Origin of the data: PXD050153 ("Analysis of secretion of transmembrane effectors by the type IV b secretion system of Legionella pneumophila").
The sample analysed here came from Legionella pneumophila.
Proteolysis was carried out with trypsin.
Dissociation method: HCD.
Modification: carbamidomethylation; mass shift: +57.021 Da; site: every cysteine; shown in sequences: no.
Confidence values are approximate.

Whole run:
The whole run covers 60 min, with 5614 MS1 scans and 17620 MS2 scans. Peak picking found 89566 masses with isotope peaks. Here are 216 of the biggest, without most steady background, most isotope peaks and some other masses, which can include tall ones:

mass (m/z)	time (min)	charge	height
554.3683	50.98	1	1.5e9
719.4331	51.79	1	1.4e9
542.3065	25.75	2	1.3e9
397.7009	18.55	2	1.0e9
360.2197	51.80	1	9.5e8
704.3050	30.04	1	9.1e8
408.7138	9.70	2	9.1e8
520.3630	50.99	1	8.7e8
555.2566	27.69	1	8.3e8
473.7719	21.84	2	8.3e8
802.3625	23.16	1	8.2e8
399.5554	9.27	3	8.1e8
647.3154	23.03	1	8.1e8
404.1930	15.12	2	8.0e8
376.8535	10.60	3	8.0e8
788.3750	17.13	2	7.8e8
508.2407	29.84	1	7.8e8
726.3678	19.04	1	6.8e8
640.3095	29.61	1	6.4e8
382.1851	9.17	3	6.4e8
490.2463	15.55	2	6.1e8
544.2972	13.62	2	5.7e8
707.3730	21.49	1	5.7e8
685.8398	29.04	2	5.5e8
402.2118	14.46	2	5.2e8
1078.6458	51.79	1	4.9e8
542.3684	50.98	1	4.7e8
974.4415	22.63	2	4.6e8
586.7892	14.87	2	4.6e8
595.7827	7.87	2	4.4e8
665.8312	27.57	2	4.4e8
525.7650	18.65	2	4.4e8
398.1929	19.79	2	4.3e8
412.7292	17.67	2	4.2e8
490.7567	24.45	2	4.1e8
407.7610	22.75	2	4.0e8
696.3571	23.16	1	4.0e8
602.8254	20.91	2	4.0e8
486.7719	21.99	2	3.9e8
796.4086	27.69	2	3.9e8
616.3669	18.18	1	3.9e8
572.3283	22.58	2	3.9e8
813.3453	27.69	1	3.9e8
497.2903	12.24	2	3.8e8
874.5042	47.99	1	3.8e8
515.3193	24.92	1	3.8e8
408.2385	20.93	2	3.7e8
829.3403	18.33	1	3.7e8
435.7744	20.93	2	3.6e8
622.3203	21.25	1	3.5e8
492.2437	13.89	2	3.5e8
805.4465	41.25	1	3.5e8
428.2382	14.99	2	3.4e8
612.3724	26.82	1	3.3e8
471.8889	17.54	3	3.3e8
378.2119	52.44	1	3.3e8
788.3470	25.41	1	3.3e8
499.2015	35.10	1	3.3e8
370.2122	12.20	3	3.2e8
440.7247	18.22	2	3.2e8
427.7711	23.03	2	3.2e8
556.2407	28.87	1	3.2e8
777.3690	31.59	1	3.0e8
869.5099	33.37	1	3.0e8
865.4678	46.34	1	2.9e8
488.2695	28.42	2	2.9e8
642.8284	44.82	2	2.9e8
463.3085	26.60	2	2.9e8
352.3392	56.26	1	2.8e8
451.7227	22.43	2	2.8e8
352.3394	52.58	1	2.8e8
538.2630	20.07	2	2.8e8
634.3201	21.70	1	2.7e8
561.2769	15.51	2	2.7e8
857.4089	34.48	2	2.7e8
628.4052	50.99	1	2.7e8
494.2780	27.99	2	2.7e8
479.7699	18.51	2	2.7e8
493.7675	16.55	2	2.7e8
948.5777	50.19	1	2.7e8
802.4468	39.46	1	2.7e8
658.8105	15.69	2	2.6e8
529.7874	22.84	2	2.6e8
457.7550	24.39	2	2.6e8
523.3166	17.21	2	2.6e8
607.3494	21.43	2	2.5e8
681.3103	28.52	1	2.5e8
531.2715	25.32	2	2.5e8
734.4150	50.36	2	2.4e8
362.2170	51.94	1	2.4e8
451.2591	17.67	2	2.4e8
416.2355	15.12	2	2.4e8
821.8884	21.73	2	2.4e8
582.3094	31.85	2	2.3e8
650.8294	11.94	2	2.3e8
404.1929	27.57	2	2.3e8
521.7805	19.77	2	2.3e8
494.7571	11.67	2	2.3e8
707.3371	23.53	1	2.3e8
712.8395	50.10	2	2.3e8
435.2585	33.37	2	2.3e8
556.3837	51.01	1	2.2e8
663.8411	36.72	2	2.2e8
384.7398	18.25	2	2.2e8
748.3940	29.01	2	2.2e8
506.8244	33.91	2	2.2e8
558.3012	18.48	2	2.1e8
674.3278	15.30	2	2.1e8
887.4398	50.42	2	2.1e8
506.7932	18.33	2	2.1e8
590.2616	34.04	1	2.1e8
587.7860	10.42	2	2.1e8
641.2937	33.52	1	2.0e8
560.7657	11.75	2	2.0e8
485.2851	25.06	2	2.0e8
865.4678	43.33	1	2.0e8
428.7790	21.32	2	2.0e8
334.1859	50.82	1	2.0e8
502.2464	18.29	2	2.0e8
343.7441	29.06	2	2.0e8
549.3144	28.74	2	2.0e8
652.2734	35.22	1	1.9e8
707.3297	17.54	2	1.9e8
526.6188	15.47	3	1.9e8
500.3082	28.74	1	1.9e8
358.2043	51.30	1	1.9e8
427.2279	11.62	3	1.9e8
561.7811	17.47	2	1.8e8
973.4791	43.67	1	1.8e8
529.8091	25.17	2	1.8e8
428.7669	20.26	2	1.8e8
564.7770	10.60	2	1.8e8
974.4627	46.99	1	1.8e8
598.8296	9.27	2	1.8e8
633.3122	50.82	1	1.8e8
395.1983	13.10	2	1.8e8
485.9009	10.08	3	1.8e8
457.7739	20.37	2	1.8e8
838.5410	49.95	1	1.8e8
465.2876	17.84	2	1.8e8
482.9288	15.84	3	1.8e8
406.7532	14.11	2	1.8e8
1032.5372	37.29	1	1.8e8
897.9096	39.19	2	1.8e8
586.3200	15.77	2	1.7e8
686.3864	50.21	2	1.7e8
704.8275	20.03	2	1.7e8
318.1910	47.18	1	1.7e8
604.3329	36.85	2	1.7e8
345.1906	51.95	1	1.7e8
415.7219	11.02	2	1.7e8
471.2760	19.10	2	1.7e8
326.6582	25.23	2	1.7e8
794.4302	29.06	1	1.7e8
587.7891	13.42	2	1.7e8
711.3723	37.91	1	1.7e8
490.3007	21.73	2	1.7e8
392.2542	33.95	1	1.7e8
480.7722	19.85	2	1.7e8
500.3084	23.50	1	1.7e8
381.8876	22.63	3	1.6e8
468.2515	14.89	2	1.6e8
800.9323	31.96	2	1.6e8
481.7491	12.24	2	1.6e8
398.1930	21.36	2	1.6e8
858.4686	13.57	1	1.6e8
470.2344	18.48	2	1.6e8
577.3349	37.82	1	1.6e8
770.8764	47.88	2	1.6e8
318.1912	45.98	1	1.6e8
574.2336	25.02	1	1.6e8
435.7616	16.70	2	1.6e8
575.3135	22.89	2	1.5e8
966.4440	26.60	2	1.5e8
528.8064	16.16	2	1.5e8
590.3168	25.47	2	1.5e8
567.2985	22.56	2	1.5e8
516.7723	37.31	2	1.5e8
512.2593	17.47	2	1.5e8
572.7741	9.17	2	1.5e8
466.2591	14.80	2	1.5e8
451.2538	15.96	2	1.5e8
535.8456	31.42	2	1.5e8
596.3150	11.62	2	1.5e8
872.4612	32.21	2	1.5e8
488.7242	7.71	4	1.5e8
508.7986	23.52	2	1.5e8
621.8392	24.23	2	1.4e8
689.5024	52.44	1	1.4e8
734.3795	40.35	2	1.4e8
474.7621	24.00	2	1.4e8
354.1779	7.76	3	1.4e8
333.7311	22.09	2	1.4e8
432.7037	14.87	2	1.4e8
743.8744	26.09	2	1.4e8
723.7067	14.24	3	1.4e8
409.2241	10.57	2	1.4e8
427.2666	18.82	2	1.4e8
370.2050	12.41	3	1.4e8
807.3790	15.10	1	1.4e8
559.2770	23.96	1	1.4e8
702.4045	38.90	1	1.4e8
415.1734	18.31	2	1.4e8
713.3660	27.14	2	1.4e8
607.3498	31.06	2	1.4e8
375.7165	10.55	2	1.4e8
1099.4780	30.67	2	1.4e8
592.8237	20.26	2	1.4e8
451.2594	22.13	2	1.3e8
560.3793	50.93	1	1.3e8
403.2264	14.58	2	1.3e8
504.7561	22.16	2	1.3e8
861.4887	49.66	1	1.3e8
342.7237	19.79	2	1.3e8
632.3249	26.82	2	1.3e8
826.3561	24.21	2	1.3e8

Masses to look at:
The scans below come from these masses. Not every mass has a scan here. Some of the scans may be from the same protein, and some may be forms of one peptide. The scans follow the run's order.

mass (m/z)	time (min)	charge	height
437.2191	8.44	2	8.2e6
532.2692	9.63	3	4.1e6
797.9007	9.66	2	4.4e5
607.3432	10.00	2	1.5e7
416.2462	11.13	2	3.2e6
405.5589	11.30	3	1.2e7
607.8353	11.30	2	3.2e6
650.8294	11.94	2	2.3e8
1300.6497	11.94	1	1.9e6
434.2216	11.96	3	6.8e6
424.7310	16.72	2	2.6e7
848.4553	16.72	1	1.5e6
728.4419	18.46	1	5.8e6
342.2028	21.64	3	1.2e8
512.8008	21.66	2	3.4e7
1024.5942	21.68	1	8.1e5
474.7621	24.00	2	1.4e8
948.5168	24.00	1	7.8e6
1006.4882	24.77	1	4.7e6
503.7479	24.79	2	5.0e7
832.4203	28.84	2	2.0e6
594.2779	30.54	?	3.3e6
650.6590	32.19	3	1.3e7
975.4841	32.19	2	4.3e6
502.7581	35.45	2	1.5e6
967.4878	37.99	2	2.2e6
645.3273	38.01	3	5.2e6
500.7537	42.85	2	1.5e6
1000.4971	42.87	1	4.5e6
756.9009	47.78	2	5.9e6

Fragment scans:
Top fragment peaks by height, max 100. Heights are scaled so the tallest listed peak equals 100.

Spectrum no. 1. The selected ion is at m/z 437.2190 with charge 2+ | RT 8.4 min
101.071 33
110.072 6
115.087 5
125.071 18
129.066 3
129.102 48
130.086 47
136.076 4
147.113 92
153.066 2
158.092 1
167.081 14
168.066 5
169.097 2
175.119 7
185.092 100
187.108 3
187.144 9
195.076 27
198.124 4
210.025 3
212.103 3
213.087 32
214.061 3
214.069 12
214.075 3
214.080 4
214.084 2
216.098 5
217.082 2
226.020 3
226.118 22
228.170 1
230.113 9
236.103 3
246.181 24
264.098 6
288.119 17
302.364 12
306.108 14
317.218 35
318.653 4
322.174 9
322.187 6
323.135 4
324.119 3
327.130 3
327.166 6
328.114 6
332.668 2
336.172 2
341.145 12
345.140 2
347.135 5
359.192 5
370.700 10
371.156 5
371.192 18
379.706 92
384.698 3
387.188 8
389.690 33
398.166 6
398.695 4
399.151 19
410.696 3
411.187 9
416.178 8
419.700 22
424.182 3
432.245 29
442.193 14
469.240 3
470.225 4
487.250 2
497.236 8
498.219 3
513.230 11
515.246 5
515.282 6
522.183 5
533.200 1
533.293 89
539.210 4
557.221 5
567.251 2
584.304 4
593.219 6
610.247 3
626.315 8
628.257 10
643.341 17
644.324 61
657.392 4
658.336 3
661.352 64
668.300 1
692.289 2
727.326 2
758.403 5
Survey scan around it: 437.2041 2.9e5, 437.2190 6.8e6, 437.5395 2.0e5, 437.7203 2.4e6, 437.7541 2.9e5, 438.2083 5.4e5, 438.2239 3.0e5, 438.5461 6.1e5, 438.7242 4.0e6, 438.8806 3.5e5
Proposed peptides:
1) DPQTDAVK	0.99
Peak annotations: Imm-Q at 101.071; y1-H2O at 129.102; y1-NH3 at 130.086; y1 at 147.113; a2 at 185.092; b2-H2O at 195.076; internal PQ-CO at 198.124; internal QT-H2O at 212.103; b2 at 213.087; internal TD at 217.082; internal PQ at 226.118; y2-H2O at 228.170; internal QT at 230.113; y2 at 246.181; internal TDA at 288.119; y3 at 317.218; y6-H2O++ at 322.174; b3-H2O at 323.135; b3-NH3 at 324.119; internal QTD-H2O at 327.130; internal PQT at 327.166; b3 at 341.145; internal QTD at 345.140; y7-H2O++ at 370.700; y7-NH3++ at 371.192; y7++ at 379.706; internal TDAV at 387.188; internal QTDA at 416.178; b4-H2O at 424.182; y4 at 432.245; b4 at 442.193; internal PQTDA at 513.230; y5-H2O at 515.282; y5 at 533.293; b5-H2O at 539.210; b5 at 557.221; b6-H2O at 610.247; b6 at 628.257; y6-H2O at 643.341; y6-NH3 at 644.324; y6 at 661.352; b7 at 727.326; y7 at 758.403

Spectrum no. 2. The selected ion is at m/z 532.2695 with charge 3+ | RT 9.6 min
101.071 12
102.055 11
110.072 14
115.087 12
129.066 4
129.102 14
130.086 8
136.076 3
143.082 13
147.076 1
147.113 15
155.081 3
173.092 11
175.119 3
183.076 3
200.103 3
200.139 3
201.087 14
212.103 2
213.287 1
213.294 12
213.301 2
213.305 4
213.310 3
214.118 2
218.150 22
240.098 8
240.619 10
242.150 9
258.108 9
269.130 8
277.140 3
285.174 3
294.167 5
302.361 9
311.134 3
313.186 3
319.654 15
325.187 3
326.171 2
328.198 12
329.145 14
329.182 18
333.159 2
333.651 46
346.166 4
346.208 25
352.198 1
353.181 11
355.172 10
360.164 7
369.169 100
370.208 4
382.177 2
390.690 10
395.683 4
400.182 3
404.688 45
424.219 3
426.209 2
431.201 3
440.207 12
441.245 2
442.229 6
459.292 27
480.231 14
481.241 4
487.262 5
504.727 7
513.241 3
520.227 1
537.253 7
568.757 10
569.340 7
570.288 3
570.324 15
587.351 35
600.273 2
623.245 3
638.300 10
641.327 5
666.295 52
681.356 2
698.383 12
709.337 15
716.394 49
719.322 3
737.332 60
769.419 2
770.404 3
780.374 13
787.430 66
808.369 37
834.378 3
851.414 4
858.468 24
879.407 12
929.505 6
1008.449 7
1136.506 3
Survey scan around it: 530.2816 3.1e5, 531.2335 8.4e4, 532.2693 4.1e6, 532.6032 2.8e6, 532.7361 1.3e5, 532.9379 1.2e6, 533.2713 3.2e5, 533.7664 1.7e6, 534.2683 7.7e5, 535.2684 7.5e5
Proposed peptides:
1) HRADGQ[Deamidated]AAAEQIQAK	0.99
Peak annotations: Imm-Q at 101.071; Imm-E at 102.055; Imm-H at 110.072; internal AA-CO at 115.087; y1-H2O at 129.102; y1-NH3 at 130.086; internal AA at 143.082; y1 at 147.113; internal Q[Deamidated]A-CO at 173.092; internal QA at 200.103; y2-H2O at 200.139; internal Q[Deamidated]A at 201.087; internal AAA at 214.118; y2 at 218.150; internal EQ-H2O at 240.098; b4++ at 240.619; internal QI at 242.150; internal EQ at 258.108; b5++ at 269.130; b2-NH3 at 277.140; b2 at 294.167; internal AEQ-H2O at 311.134; internal IQA at 313.186; y3-H2O at 328.198; internal AEQ at 329.145; y3-NH3 at 329.182; b6++ at 333.651; y3 at 346.208; b7-H2O++ at 360.164; b7++ at 369.169; internal QIQ at 370.208; b8-H2O++ at 395.683; internal AAEQ at 400.182; b8++ at 404.688; b9-H2O++ at 431.201; b9++ at 440.207; internal QIQA at 441.245; internal AEQI at 442.229; y4 at 459.292; b4 at 480.231; b10++ at 504.727; b5-NH3 at 520.227; b5 at 537.253; b11++ at 568.757; y5-NH3 at 570.324; y5 at 587.351; a6 at 638.300; b6 at 666.295; y6-H2O at 698.383; a7 at 709.337; y6 at 716.394; b7-H2O at 719.322; b7 at 737.332; y7-H2O at 769.419; y7-NH3 at 770.404; a8 at 780.374; y7 at 787.430; b8 at 808.369; a9 at 851.414; y8 at 858.468; b9 at 879.407; y9 at 929.505; b10 at 1008.449; b11 at 1136.506

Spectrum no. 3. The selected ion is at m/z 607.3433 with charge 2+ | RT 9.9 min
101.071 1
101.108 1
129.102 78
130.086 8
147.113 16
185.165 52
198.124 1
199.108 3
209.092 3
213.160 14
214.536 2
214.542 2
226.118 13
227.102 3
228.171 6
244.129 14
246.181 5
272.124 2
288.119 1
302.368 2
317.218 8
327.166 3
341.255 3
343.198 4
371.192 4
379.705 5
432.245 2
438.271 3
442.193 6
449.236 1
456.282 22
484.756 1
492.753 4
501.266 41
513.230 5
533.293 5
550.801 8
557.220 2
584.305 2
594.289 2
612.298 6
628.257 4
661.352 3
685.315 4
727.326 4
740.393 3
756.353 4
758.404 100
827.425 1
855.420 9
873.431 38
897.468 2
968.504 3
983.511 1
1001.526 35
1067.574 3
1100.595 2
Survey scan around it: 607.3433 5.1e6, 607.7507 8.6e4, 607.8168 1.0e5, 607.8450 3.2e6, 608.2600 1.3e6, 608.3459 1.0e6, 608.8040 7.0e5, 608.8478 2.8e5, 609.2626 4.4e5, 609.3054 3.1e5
Against scan 1, this peptide measures about 340.25 Da heavier. The peaks in common include scan 1's y1, y2, y3, y4, y5, y6, y7 and y7++. Shifted by that mass: scan 1's b5 to 897.468 (b8 here), b6 to 968.504 (b9 here), b7 to 1067.574 (b10 here).
Proposed peptides:
1) LVKDPQTDAVK	0.99
Peak annotations: Imm-Q at 101.071; Imm-K at 101.108; y1-H2O at 129.102; y1-NH3 at 130.086; y1 at 147.113; a2 at 185.165; internal PQ-CO at 198.124; b2 at 213.160; internal PQ at 226.118; y2-H2O at 228.171; internal KD at 244.129; y2 at 246.181; internal TDA at 288.119; y3 at 317.218; internal PQT at 327.166; b3 at 341.255; internal VKD at 343.198; y7-NH3++ at 371.192; y7++ at 379.705; y4 at 432.245; b4-H2O at 438.271; internal DPQT at 442.193; b8++ at 449.236; b4 at 456.282; b9++ at 484.756; y9-NH3++ at 492.753; y9++ at 501.266; internal PQTDA at 513.230; y5 at 533.293; y10++ at 550.801; internal PQTDAV at 612.298; y6 at 661.352; y7-H2O at 740.393; y7 at 758.404; y8-H2O at 855.420; y8 at 873.431; b8 at 897.468; b9 at 968.504; y9-H2O at 983.511; y9 at 1001.526; b10 at 1067.574; y10 at 1100.595

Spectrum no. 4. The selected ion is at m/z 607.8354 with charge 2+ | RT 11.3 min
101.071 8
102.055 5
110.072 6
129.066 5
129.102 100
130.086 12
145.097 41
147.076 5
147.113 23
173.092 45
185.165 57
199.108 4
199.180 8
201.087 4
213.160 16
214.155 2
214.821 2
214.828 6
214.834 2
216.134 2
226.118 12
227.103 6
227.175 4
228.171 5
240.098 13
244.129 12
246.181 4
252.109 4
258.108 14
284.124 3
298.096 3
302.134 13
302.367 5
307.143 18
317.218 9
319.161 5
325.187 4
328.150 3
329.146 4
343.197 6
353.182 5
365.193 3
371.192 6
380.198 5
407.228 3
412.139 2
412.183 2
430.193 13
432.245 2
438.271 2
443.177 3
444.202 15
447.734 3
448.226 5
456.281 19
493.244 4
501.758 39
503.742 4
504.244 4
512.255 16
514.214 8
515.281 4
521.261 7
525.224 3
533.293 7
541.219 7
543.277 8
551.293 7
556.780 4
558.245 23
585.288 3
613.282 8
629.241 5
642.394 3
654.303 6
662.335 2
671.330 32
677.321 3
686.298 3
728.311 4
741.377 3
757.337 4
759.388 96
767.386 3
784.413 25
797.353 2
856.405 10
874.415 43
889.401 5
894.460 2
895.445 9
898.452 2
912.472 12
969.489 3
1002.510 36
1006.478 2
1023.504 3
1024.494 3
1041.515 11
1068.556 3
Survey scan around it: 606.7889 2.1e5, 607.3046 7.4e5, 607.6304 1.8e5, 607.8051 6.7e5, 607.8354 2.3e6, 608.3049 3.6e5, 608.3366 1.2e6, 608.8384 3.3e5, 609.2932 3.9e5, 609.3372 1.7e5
Against scan 3, this peptide measures about 0.98 Da heavier. Recurring here: that scan's b2, b4, y1, y2, y3, y4 and y5. Shifted by that mass: scan 3's b8 to 898.452, b9 to 969.489, b10 to 1068.556, y6 to 662.335, y7 to 759.388.
Proposed peptides:
1) LVKDPQ[Deamidated]TDAVK	0.99
Peak annotations: y1-H2O at 129.102; y1-NH3 at 130.086; y1 at 147.113; a2 at 185.165; b2 at 213.160; y2-H2O at 228.171; y2 at 246.181; y3 at 317.218; internal PQ[Deamidated]T at 328.150; internal VKD at 343.197; y7-H2O++ at 371.192; y7++ at 380.198; y4 at 432.245; b4-H2O at 438.271; internal DPQ[Deamidated]T at 443.177; b4 at 456.281; y9-NH3++ at 493.244; y9++ at 501.758; internal PQ[Deamidated]TDA at 514.214; y5-H2O at 515.281; y5 at 533.293; y10++ at 551.293; internal PQ[Deamidated]TDAV at 613.282; y6 at 662.335; y7-H2O at 741.377; y7 at 759.388; y8-H2O at 856.405; y8 at 874.415; b8 at 898.452; b9 at 969.489; y9 at 1002.510; b10 at 1068.556

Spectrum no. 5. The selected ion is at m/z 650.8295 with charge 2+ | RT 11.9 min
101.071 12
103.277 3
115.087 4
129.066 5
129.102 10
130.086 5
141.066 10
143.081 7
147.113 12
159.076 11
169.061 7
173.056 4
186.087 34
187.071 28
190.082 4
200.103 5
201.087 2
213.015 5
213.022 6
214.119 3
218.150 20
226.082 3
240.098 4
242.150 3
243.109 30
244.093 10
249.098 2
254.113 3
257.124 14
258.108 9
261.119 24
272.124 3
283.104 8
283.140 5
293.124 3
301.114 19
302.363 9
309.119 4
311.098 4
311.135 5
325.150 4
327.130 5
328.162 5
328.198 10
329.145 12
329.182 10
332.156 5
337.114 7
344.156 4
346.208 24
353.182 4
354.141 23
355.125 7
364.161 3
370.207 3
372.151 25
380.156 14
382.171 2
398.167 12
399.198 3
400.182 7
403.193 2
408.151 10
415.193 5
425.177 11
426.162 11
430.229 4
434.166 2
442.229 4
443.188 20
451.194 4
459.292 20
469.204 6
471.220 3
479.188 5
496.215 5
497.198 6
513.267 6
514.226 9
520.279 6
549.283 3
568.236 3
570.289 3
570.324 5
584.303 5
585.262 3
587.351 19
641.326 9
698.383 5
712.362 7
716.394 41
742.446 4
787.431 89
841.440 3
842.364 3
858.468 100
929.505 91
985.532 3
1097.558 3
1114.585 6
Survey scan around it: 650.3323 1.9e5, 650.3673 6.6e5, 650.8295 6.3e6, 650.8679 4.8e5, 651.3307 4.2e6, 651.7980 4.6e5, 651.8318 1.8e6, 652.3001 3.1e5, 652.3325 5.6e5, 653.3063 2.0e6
Relative to scan 2, the neutral mass is about 294.14 Da lighter. Shared peaks include that scan's y2, y3, y4, y5, y6, y7, y8 and y9. Shifted by that mass: that scan's b6 to 372.151 (b4 here), b7 to 443.188 (b5 here), b8 to 514.226 (b6 here), b9 to 585.262 (b7 here), b11 to 842.364 (b9 here).
Proposed peptides:
1) ADGQAAAEQIQAK	0.99
Peak annotations: Imm-Q at 101.071; internal AA-CO at 115.087; y1-H2O at 129.102; y1-NH3 at 130.086; internal AA at 143.081; y1 at 147.113; a2 at 159.076; b2-H2O at 169.061; internal DG at 173.056; internal GQ at 186.087; b2 at 187.071; internal QA at 200.103; internal AE at 201.087; internal AAA at 214.119; y2 at 218.150; b3-H2O at 226.082; internal EQ-H2O at 240.098; internal QI at 242.150; b3 at 244.093; internal AAE-H2O at 254.113; internal GQA at 257.124; internal EQ at 258.108; internal AAE at 272.124; internal DGQ at 301.114; internal AEQ-H2O at 311.135; internal GQAA at 328.162; y3-H2O at 328.198; internal AEQ at 329.145; y3-NH3 at 329.182; a4 at 344.156; y3 at 346.208; b4-H2O at 354.141; b4-NH3 at 355.125; internal QIQ at 370.207; b4 at 372.151; internal AAEQ at 400.182; a5 at 415.193; b5-H2O at 425.177; b5-NH3 at 426.162; internal AEQI at 442.229; b5 at 443.188; y4 at 459.292; b6-H2O at 496.215; b6-NH3 at 497.198; b6 at 514.226; y10-H2O++ at 520.279; y11-NH3++ at 549.283; b7-NH3 at 568.236; y5-NH3 at 570.324; b7 at 585.262; y5 at 587.351; y6-H2O at 698.383; y6 at 716.394; y7 at 787.431; y8-NH3 at 841.440; b9 at 842.364; y8 at 858.468; y9 at 929.505; y11-NH3 at 1097.558; y11 at 1114.585

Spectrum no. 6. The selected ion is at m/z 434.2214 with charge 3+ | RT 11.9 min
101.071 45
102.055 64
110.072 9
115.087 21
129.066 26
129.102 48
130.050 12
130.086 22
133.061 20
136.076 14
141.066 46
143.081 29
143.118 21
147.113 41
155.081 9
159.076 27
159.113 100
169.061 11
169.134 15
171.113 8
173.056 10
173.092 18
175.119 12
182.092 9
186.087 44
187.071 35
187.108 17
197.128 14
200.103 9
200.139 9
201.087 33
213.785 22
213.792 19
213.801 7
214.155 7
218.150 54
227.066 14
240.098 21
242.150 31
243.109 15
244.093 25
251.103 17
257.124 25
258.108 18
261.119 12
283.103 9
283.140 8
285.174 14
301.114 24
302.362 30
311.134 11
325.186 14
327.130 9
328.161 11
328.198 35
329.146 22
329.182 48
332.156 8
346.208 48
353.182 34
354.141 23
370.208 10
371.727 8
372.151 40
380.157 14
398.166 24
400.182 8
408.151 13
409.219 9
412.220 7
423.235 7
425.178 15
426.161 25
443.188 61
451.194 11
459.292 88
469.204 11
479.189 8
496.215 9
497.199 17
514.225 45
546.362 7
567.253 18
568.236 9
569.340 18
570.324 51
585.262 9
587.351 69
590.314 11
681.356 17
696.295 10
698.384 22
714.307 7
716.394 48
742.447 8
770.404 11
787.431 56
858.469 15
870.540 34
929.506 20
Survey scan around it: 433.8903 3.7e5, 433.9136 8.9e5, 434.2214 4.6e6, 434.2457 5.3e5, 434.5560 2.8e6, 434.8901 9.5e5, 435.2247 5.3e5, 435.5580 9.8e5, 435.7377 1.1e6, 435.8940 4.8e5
The same neutral mass as scan 5, in a different charge state and at about the same time. Shared peaks include scan 5's y2, y3, y4, y5, y6, y7, y8 and y9.
Proposed peptides:
1) ADGQAAAEQIQAK	0.99
Peak annotations: Imm-Q at 101.071; Imm-E at 102.055; internal AA-CO at 115.087; y1-H2O at 129.102; y1-NH3 at 130.086; internal AA at 143.081; y1 at 147.113; a2 at 159.076; b2-H2O at 169.061; internal DG at 173.056; internal AE-CO at 173.092; internal GQ at 186.087; b2 at 187.071; internal QA at 200.103; y2-H2O at 200.139; internal AE at 201.087; internal QI-CO at 214.155; y2 at 218.150; internal EQ-H2O at 240.098; internal QI at 242.150; b3 at 244.093; internal GQA at 257.124; internal EQ at 258.108; internal DGQ at 301.114; internal AEQ-H2O at 311.134; internal GQAA at 328.161; y3-H2O at 328.198; internal AEQ at 329.146; y3-NH3 at 329.182; y3 at 346.208; b4-H2O at 354.141; internal QIQ at 370.208; b4 at 372.151; internal AAEQ at 400.182; b5-H2O at 425.178; b5-NH3 at 426.161; b5 at 443.188; y4 at 459.292; b6-H2O at 496.215; b6-NH3 at 497.199; b6 at 514.225; b7-H2O at 567.253; b7-NH3 at 568.236; y5-NH3 at 570.324; b7 at 585.262; y5 at 587.351; b8-H2O at 696.295; y6-H2O at 698.384; b8 at 714.307; y6 at 716.394; y7-NH3 at 770.404; y7 at 787.431; y8 at 858.469; y9 at 929.506

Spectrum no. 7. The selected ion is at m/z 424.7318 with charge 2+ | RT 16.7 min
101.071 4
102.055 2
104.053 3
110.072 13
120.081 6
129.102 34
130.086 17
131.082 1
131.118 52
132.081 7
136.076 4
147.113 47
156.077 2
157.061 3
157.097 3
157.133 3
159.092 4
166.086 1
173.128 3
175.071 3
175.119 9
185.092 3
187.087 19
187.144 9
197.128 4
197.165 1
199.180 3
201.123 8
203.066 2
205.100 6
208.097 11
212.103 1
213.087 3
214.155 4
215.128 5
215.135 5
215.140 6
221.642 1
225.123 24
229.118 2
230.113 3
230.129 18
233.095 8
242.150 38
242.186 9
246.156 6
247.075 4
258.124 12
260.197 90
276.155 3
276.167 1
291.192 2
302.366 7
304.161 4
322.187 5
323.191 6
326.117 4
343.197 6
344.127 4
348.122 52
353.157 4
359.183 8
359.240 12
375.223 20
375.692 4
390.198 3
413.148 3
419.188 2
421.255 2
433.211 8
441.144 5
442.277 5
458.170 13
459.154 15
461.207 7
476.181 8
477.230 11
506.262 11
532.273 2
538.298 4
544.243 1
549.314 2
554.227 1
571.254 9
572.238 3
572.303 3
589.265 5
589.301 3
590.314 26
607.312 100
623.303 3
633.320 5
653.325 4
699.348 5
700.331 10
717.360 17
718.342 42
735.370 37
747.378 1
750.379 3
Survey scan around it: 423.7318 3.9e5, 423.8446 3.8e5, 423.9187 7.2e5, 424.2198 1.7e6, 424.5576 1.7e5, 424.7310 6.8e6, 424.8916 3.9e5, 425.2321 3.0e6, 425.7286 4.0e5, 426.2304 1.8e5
Proposed peptides:
1) IQTMDIK	0.99
Peak annotations: Imm-Q at 101.071; Imm-M at 104.053; y1-H2O at 129.102; y1-NH3 at 130.086; y1 at 147.113; internal DI-CO at 201.123; internal TM-CO at 205.100; internal QT-H2O at 212.103; a2 at 214.155; b2-NH3 at 225.123; internal DI at 229.118; internal QT at 230.113; internal TM at 233.095; b2 at 242.150; y2-H2O at 242.186; internal MD at 247.075; y2 at 260.197; y5++ at 304.161; b3 at 343.197; internal TMD at 348.122; y6-H2O++ at 359.183; y3 at 375.223; internal TMDI at 461.207; internal QTMD at 476.181; y4 at 506.262; b5-H2O at 571.254; b5-NH3 at 572.238; b5 at 589.265; y5-H2O at 589.301; y5 at 607.312; y6-H2O at 717.360; y6-NH3 at 718.342; y6 at 735.370

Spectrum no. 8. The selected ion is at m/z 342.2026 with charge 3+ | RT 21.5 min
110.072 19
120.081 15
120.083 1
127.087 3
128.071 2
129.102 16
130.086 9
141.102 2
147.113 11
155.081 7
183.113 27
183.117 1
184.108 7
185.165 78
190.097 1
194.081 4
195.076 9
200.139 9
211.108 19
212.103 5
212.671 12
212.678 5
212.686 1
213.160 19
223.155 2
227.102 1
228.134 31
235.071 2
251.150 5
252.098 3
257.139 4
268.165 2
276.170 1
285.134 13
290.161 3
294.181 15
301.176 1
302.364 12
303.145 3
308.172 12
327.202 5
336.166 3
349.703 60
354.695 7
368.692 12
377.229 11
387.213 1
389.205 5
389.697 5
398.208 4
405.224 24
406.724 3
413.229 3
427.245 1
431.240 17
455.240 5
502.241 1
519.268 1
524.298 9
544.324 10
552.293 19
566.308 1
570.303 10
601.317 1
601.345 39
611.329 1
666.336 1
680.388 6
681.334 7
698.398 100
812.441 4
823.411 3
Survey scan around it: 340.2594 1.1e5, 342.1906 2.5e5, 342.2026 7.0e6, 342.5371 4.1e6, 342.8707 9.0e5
Proposed peptides:
1) VLNPGLHFK	0.99
Peak annotations: Imm-H at 110.072; Imm-F at 120.081; internal PG-CO at 127.087; y1-H2O at 129.102; y1-NH3 at 130.086; y1 at 147.113; internal PG at 155.081; internal NP-CO at 184.108; a2 at 185.165; internal LN-CO at 200.139; internal NP at 212.103; b2 at 213.160; internal LH-CO at 223.155; internal LN at 228.134; internal LH at 251.150; internal HF-CO at 257.139; internal PGL at 268.165; y2-H2O at 276.170; internal HF at 285.134; y2 at 294.181; y5++ at 301.176; internal GLH at 308.172; b3 at 327.202; y6++ at 349.703; y7-NH3++ at 398.208; internal PGLH at 405.224; y7++ at 406.724; y3-H2O at 413.229; y3 at 431.240; internal GLHF at 455.240; y4 at 544.324; internal PGLHF at 552.293; y5 at 601.345; y6 at 698.398; y7 at 812.441

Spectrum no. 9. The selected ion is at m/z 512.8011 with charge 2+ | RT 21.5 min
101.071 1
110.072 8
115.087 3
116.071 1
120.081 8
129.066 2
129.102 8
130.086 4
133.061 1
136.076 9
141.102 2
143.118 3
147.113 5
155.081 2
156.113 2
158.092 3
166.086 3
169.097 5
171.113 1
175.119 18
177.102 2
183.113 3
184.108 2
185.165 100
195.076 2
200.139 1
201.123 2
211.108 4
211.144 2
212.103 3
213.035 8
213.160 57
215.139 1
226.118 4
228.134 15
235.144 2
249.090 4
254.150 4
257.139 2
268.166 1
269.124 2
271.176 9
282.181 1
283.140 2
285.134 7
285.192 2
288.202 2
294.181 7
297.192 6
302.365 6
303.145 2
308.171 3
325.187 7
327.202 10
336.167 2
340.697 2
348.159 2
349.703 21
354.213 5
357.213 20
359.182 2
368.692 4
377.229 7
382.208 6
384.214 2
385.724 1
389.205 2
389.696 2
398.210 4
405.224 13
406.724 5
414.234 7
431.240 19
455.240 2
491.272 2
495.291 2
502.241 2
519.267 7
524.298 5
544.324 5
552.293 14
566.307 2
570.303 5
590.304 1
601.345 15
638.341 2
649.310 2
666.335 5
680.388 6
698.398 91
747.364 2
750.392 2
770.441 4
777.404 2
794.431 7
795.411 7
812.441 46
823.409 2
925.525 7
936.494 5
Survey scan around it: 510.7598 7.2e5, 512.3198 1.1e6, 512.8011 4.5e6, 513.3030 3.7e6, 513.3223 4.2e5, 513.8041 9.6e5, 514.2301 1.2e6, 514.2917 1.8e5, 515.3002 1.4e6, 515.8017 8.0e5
The same neutral mass as scan 8, at another charge and at about the same time. Recurring here: scan 8's y2, y3, y4, y5, y6, y6++, y7 and y7++.
Proposed peptides:
1) VLNPGLHFK	0.99
Peak annotations: Imm-H at 110.072; Imm-F at 120.081; y1-H2O at 129.102; y1-NH3 at 130.086; internal GL-CO at 143.118; y1 at 147.113; internal PG at 155.081; internal GL at 171.113; internal NP-CO at 184.108; a2 at 185.165; internal LN-CO at 200.139; internal NP at 212.103; b2 at 213.160; internal LN at 228.134; internal HF-CO at 257.139; internal PGL at 268.166; internal NPG at 269.124; internal HF at 285.134; y2 at 294.181; internal GLH at 308.171; internal LNP at 325.187; b3 at 327.202; y6++ at 349.703; internal LNPG at 382.208; y7-NH3++ at 398.210; internal PGLH at 405.224; y7++ at 406.724; y3 at 431.240; internal GLHF at 455.240; y4 at 544.324; internal PGLHF at 552.293; y5 at 601.345; y6 at 698.398; y7-NH3 at 795.411; y7 at 812.441; y8 at 925.525

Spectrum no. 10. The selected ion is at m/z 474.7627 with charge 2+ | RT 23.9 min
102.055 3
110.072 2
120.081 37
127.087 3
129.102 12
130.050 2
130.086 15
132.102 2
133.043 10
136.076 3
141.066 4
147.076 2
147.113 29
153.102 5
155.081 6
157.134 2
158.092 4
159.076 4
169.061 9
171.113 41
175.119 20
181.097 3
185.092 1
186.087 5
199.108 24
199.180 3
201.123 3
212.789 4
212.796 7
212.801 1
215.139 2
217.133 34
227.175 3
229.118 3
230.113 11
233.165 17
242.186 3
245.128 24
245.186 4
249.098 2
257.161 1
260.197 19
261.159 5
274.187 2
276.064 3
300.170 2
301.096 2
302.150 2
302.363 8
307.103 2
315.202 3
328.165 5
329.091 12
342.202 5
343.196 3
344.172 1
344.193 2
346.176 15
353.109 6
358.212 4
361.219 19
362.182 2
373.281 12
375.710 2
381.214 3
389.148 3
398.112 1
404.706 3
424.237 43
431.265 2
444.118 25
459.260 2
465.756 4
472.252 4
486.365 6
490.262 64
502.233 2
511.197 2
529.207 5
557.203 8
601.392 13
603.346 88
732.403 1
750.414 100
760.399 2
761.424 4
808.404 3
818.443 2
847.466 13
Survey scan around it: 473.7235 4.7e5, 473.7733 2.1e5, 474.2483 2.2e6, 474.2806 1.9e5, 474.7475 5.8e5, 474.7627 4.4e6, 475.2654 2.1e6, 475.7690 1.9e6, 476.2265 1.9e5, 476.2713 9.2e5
Proposed peptides:
1) TPFIESVR	0.99
Peak annotations: Imm-E at 102.055; Imm-F at 120.081; y1-NH3 at 158.092; a2 at 171.113; y1 at 175.119; b2-H2O at 181.097; b2 at 199.108; internal PF-CO at 217.133; internal FI-CO at 233.165; internal PF at 245.128; y2-NH3 at 257.161; internal FI at 261.159; y2 at 274.187; b3-H2O at 328.165; y3-NH3 at 344.193; b3 at 346.176; internal PFI at 358.212; y3 at 361.219; y6++ at 375.710; y7++ at 424.237; a4 at 431.265; b4 at 459.260; precursor-H2O++ at 465.756; y4-H2O at 472.252; y4 at 490.262; y5 at 603.346; y6-H2O at 732.403; y6 at 750.414; y7 at 847.466

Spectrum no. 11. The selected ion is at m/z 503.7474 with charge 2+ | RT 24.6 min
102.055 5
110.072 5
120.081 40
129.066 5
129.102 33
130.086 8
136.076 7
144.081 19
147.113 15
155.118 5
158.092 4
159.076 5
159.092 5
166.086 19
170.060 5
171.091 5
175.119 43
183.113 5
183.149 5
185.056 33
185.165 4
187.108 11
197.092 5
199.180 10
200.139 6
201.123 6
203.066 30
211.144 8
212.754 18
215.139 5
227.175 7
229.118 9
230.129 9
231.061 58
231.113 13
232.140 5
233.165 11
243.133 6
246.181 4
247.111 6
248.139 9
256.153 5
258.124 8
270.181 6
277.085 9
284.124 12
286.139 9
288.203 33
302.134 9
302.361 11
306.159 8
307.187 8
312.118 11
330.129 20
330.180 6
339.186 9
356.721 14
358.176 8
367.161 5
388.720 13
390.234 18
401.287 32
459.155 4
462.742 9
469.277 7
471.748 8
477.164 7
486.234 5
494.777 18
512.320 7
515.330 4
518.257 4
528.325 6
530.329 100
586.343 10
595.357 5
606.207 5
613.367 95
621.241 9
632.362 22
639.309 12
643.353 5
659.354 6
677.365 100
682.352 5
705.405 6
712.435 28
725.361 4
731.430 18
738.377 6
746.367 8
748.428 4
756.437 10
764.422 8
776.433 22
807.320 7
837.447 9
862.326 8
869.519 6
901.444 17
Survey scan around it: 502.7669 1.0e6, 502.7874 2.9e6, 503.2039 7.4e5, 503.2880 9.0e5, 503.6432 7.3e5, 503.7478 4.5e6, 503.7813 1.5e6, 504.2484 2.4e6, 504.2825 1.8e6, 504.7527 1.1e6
Proposed peptides:
1) DDVM[Oxidation]EILR	0.99
Peak annotations: Imm-E at 102.055; y1-NH3 at 158.092; y1 at 175.119; a2 at 203.066; b2 at 231.061; y2 at 288.203; a3 at 302.134; y5-CH4SO++ at 307.187; b3-H2O at 312.118; b3 at 330.129; y5-H2O++ at 330.180; y5++ at 339.186; y6-CH4SO++ at 356.721; y6++ at 388.720; y3 at 401.287; b4-H2O at 459.155; precursor-CH4SO++ at 471.748; b4 at 477.164; y4-H2O at 512.320; y4 at 530.329; b5 at 606.207; y5-CH4SO at 613.367; y5-H2O at 659.354; y5 at 677.365; y6-CH4SO at 712.435; y6 at 776.433

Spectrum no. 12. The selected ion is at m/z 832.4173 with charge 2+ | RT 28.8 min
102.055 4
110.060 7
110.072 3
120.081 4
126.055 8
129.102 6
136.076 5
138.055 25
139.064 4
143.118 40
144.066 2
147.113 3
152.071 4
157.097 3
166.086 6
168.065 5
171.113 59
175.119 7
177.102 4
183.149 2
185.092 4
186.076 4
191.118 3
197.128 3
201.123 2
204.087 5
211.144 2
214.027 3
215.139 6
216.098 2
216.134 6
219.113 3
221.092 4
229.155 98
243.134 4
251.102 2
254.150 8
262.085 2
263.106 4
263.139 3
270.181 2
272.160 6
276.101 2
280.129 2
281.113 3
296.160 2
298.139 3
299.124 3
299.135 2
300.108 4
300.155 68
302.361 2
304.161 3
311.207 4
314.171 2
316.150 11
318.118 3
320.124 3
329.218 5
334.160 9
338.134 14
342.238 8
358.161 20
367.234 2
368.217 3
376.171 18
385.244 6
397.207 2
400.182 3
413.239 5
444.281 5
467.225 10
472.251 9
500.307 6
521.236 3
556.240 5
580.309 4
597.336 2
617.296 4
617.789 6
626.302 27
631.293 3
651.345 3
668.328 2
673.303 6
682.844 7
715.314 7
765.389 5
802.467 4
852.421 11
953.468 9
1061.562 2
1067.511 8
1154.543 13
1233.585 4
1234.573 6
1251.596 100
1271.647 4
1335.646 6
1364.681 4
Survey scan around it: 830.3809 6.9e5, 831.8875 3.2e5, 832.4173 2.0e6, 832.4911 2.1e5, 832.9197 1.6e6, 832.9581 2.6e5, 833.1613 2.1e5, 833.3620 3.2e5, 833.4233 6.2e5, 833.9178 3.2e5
Proposed peptides:
1) GIELPSNTSNAIYQ[Deamidated]R	0.99
Peak annotations: Imm-E at 102.055; Imm-Y at 136.076; a2 at 143.118; internal PS-CO at 157.097; b2 at 171.113; y1 at 175.119; internal LP-CO at 183.149; internal PS at 185.092; internal LP at 211.144; internal IE-CO at 215.139; internal NT at 216.098; internal IE at 243.134; a3 at 272.160; internal PSN at 299.135; b3 at 300.155; y2 at 304.161; a4 at 385.244; internal PSNT at 400.182; b4 at 413.239; y3 at 467.225; y4 at 580.309; y11-H2O++ at 617.296; y11-NH3++ at 617.789; y11++ at 626.302; y5 at 651.345; y12++ at 682.844; y6 at 765.389; y7 at 852.421; y8 at 953.468; y9 at 1067.511; y10 at 1154.543; y11-H2O at 1233.585; y11-NH3 at 1234.573; y11 at 1251.596; y12 at 1364.681

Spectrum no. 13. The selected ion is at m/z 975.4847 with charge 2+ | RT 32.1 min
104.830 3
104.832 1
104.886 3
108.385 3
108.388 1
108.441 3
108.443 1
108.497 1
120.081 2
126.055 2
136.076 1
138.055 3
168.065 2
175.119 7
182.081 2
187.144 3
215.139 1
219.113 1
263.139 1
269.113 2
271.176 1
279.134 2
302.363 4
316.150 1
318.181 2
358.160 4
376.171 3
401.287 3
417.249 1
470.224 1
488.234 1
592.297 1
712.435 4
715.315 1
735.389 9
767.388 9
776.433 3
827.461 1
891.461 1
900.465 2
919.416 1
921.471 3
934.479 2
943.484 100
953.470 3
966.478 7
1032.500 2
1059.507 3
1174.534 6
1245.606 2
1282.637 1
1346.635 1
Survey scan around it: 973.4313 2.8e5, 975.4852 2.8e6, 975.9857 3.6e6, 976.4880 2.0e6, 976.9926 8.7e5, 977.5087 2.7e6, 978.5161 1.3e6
Compared with scan 11, this peptide measures about 943.47 Da heavier. Shared peaks include scan 11's y1, y3 and y6. Moved by the same mass: scan 11's b2 to 1174.534 (b12 here).
Proposed peptides:
1) TISDAVSGGRDDVM[Oxidation]EILR	0.90
Peak annotations: y1 at 175.119; a2 at 187.144; b2 at 215.139; y2-NH3 at 271.176; internal ISD at 316.150; y3 at 401.287; b5-H2O at 470.224; b5 at 488.234; y6-CH4SO at 712.435; y14-CH4SO++ at 735.389; y14++ at 767.388; y6 at 776.433; y7-CH4SO at 827.461; y7 at 891.461; precursor-CH4SO++ at 943.484; precursor-H2O++ at 966.478; b11 at 1059.507; b12 at 1174.534; y12-NH3 at 1346.635

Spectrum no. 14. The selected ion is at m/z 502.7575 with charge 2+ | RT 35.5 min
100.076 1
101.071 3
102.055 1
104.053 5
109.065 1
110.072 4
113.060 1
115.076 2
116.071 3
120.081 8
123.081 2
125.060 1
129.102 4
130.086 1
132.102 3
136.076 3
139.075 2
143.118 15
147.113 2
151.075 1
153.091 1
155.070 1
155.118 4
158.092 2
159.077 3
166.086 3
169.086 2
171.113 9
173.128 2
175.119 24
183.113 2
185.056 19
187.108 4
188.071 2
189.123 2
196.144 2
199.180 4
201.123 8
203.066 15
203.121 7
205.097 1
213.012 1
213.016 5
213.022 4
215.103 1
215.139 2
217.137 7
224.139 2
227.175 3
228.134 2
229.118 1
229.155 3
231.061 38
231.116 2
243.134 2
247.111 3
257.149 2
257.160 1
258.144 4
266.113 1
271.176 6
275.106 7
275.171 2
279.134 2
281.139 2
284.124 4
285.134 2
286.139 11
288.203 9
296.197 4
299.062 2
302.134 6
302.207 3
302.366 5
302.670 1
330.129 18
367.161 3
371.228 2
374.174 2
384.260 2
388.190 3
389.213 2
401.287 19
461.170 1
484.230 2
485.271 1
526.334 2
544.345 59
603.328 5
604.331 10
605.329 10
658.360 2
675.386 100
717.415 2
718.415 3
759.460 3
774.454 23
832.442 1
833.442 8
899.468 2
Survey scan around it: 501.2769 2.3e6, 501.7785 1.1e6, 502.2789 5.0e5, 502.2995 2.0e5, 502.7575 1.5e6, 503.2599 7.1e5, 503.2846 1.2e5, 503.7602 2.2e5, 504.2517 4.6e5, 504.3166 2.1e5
Relative to scan 11, this peptide measures about 1.98 Da lighter. The peaks in common include scan 11's b2, b3, y1, y2 and y3. Shifted by that mass: scan 11's y5 to 675.386, y6 to 774.454.
Proposed peptides:
1) DDVME[Methyl]ILR	0.90
Peak annotations: Imm-M at 104.053; y1-NH3 at 158.092; y1 at 175.119; internal DV-CO at 187.108; internal IL-CO at 199.180; a2 at 203.066; internal VM-CO at 203.121; internal DV at 215.103; internal IL at 227.175; internal E[Methyl]I-CO at 229.155; b2 at 231.061; internal VM at 231.116; internal ME[Methyl]-CO at 247.111; internal E[Methyl]I at 257.149; y2-NH3 at 271.176; internal ME[Methyl] at 275.106; y2 at 288.203; a3 at 302.134; b3 at 330.129; internal VME[Methyl] at 374.174; y3-NH3 at 384.260; internal ME[Methyl]I at 388.190; y3 at 401.287; b4 at 461.170; y4-H2O at 526.334; y4 at 544.345; y5-NH3 at 658.360; y5 at 675.386; y6 at 774.454

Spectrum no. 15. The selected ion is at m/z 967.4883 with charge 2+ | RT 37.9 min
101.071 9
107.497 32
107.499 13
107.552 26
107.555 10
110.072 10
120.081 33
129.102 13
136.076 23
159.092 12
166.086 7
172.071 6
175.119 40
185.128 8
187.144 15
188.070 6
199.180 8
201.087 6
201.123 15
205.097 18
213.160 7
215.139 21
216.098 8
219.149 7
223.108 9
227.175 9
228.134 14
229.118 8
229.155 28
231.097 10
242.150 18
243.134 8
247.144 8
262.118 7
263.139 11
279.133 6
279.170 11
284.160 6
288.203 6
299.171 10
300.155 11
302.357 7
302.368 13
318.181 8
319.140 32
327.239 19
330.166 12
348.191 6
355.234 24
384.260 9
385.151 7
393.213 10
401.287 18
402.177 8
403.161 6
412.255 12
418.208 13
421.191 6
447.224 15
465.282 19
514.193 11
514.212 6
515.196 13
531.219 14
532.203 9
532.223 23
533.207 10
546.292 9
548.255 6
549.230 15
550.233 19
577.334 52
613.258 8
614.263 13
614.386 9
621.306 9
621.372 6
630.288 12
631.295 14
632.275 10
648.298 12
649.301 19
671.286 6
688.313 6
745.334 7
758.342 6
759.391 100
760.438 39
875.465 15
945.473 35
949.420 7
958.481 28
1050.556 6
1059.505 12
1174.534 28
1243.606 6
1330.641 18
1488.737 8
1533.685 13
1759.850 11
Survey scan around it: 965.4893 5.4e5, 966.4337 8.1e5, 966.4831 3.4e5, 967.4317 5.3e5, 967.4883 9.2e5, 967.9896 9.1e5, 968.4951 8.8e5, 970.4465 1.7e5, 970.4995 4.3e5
Relative to scan 13, this peptide measures about 15.99 Da lighter. Shared peaks include scan 13's b2, b11, b12, y1 and y3. Shifted by that mass, divided by the ion's charge: that scan's y6 to 760.438, y7 to 875.465, y14++ to 759.391.
Proposed peptides:
1) TISDAVSGGRDDVMEILR	0.90
Peak annotations: y1 at 175.119; a2 at 187.144; b2 at 215.139; b3-H2O at 284.160; y2 at 288.203; y3-NH3 at 384.260; y3 at 401.287; b15-H2O++ at 758.342; y14++ at 759.391; y6 at 760.438; y7 at 875.465; precursor-H2O++ at 958.481; b11 at 1059.505; b12 at 1174.534; y11-NH3 at 1243.606; y12-NH3 at 1330.641; b15 at 1533.685; b17 at 1759.850

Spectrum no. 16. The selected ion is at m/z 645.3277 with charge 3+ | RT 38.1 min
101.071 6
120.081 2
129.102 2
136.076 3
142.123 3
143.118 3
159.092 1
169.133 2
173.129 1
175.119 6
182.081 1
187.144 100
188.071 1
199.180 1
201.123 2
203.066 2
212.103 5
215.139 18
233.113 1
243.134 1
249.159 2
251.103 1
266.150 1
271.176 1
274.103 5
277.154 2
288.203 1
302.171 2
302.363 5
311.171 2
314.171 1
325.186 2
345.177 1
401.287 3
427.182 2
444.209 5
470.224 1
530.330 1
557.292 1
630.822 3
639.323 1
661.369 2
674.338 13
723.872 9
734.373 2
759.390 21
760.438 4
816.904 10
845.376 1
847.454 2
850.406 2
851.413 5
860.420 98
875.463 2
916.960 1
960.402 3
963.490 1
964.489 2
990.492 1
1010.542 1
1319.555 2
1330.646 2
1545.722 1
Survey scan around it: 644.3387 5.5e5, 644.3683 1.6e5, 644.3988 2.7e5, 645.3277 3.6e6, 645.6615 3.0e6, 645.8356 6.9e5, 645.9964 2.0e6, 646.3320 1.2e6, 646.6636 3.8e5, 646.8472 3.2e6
The same neutral mass as scan 15, at another charge and at about the same time. The peaks in common include that scan's b2, y1, y2, y3, y6, y7 and y14++.
Proposed peptides:
1) TISDAVSGGRDDVMEILR	0.99
Peak annotations: internal IS-CO at 173.129; y1 at 175.119; a2 at 187.144; internal IS at 201.123; internal SD at 203.066; b2 at 215.139; internal EI at 243.134; y2-NH3 at 271.176; internal SDA at 274.103; y2 at 288.203; b3 at 302.171; y3 at 401.287; b5-H2O at 470.224; y4 at 530.330; y11++ at 630.822; precursor-H2O+++ at 639.323; y5 at 661.369; b7 at 674.338; y13++ at 723.872; y14++ at 759.390; y6 at 760.438; y15++ at 816.904; y16-H2O++ at 851.413; y16++ at 860.420; y7 at 875.463; y17++ at 916.960; y8 at 990.492; y12-NH3 at 1330.646

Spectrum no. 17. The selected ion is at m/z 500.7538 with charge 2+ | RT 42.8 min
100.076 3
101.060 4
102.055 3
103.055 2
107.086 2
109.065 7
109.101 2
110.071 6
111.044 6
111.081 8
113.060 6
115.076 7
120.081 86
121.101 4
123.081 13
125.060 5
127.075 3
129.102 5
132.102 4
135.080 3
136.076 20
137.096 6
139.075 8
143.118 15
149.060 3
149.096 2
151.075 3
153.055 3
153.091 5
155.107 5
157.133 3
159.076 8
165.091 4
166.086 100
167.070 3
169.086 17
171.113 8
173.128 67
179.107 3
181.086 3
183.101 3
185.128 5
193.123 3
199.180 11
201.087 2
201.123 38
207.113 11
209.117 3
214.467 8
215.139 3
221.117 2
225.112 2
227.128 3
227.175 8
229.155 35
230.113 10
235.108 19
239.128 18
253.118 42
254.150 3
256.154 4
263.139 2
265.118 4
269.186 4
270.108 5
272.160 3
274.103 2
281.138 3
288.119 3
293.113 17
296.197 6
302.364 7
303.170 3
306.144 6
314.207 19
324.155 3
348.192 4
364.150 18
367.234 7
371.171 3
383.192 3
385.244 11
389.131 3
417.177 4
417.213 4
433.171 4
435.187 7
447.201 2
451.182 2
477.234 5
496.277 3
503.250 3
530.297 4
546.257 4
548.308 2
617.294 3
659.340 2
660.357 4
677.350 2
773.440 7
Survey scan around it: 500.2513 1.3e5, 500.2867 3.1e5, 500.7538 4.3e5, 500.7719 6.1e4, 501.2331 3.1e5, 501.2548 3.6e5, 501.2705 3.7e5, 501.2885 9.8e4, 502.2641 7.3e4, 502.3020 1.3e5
Proposed peptides:
1) SLLAYEASF	0.99
Peak annotations: Imm-E at 102.055; Imm-F at 120.081; Imm-Y at 136.076; internal LA-CO at 157.133; internal AS at 159.076; y1 at 166.086; a2 at 173.128; internal LA at 185.128; internal LL-CO at 199.180; internal EA at 201.087; b2 at 201.123; internal LL at 227.175; y2-H2O at 235.108; y2 at 253.118; internal YE-CO at 265.118; internal EAS-H2O at 270.108; internal EAS at 288.119; internal YE at 293.113; b3-H2O at 296.197; y3-H2O at 306.144; b3 at 314.207; y3 at 324.155; internal LAY at 348.192; internal AYE at 364.150; b4-H2O at 367.234; b4 at 385.244; y4-H2O at 435.187; internal YEAS at 451.182; internal LAYE at 477.234; b5-H2O at 530.297; b5 at 548.308; b6-H2O at 659.340; b6 at 677.350

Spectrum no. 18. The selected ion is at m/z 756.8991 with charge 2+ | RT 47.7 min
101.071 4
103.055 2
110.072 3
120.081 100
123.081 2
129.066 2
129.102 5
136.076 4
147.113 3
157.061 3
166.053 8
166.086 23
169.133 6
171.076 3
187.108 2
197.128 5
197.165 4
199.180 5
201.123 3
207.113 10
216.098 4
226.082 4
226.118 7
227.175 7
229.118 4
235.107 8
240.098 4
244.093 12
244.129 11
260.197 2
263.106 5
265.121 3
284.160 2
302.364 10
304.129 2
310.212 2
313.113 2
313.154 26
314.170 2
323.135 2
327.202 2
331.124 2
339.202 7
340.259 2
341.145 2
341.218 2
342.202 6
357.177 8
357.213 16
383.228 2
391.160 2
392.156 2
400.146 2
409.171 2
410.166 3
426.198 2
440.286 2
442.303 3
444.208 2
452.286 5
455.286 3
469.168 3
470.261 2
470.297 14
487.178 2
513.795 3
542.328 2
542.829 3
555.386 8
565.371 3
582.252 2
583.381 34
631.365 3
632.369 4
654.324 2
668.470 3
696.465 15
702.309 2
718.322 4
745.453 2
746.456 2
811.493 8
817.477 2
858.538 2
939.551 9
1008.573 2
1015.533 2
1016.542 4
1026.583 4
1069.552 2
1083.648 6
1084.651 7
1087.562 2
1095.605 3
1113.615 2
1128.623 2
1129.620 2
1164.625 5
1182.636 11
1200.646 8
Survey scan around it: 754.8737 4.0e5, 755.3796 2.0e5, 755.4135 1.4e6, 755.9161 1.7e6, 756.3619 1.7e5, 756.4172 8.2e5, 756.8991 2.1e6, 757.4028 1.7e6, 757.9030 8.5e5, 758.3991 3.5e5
Proposed peptides:
1) KDILILDQSSSFF	0.99
Peak annotations: Imm-Q at 101.071; Imm-F at 120.081; y1 at 166.086; internal IL-CO at 199.180; internal DI-CO at 201.123; internal SF-CO at 207.113; internal QS at 216.098; b2-H2O at 226.118; internal IL at 227.175; internal DI at 229.118; internal SF at 235.107; internal DQ at 244.093; b2 at 244.129; internal DQS-H2O at 313.113; y2 at 313.154; internal DQS at 331.124; b3-H2O at 339.202; internal ILI at 340.259; internal DIL at 342.202; internal LDQ at 357.177; b3 at 357.213; internal SSSF at 409.171; a4 at 442.303; internal LDQS at 444.208; b4-H2O at 452.286; internal DILI at 455.286; internal ILDQ at 470.261; b4 at 470.297; b9++ at 513.795; a5 at 555.386; b5-H2O at 565.371; b5 at 583.381; a6 at 668.470; b6 at 696.465; y6 at 702.309; b7 at 811.493; b8 at 939.551; b9-H2O at 1008.573; b9 at 1026.583; b10-H2O at 1095.605; b10 at 1113.615; b11-H2O at 1182.636; b11 at 1200.646

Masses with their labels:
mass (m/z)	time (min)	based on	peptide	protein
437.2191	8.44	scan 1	DPQTDAVK	hflC
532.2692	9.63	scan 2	HRADGQ[Deamidated]AAAEQIQAK	hflC
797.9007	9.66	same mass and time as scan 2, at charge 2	HRADGQ[Deamidated]AAAEQIQAK	hflC
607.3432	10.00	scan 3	LVKDPQTDAVK	hflC
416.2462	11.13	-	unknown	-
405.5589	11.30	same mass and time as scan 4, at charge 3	LVKDPQ[Deamidated]TDAVK	hflC
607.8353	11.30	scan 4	LVKDPQ[Deamidated]TDAVK	hflC
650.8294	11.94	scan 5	ADGQAAAEQIQAK	hflC
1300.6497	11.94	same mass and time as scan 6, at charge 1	ADGQAAAEQIQAK	hflC
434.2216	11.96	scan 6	ADGQAAAEQIQAK	hflC
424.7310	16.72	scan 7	IQTMDIK	hflC
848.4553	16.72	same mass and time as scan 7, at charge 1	IQTMDIK	hflC
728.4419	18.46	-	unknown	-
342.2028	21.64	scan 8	VLNPGLHFK	hflC
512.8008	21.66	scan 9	VLNPGLHFK	hflC
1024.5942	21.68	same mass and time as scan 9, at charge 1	VLNPGLHFK	hflC
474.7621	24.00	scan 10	TPFIESVR	hflC
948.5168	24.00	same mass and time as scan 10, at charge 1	TPFIESVR	hflC
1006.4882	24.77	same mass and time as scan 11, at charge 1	DDVM[Oxidation]EILR	hflC
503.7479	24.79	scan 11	DDVM[Oxidation]EILR	hflC
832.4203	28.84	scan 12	GIELPSNTSNAIYQ[Deamidated]R	hflC
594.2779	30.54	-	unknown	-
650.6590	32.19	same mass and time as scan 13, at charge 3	TISDAVSGGRDDVM[Oxidation]EILR	hflC
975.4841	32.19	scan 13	TISDAVSGGRDDVM[Oxidation]EILR	hflC
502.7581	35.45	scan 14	DDVME[Methyl]ILR	hflC
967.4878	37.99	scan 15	TISDAVSGGRDDVMEILR	hflC
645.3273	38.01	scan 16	TISDAVSGGRDDVMEILR	hflC
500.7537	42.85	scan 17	SLLAYEASF	hflC
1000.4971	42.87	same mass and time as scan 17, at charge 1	SLLAYEASF	hflC
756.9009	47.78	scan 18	KDILILDQSSSFF	hflC

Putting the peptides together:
- Scans 1, 2, 3, 4, 5, 6, 7, 8, 9, 10, 11, 12, 13, 14, 15, 16, 17 and 18: 12 peptides of Protein HflC (hflC, A0A2S6FBK2). These scans cover residues 42-69, 75-81, 140-157, 178-192, 204-218, 265-273 and 277-289 of its 306 residues.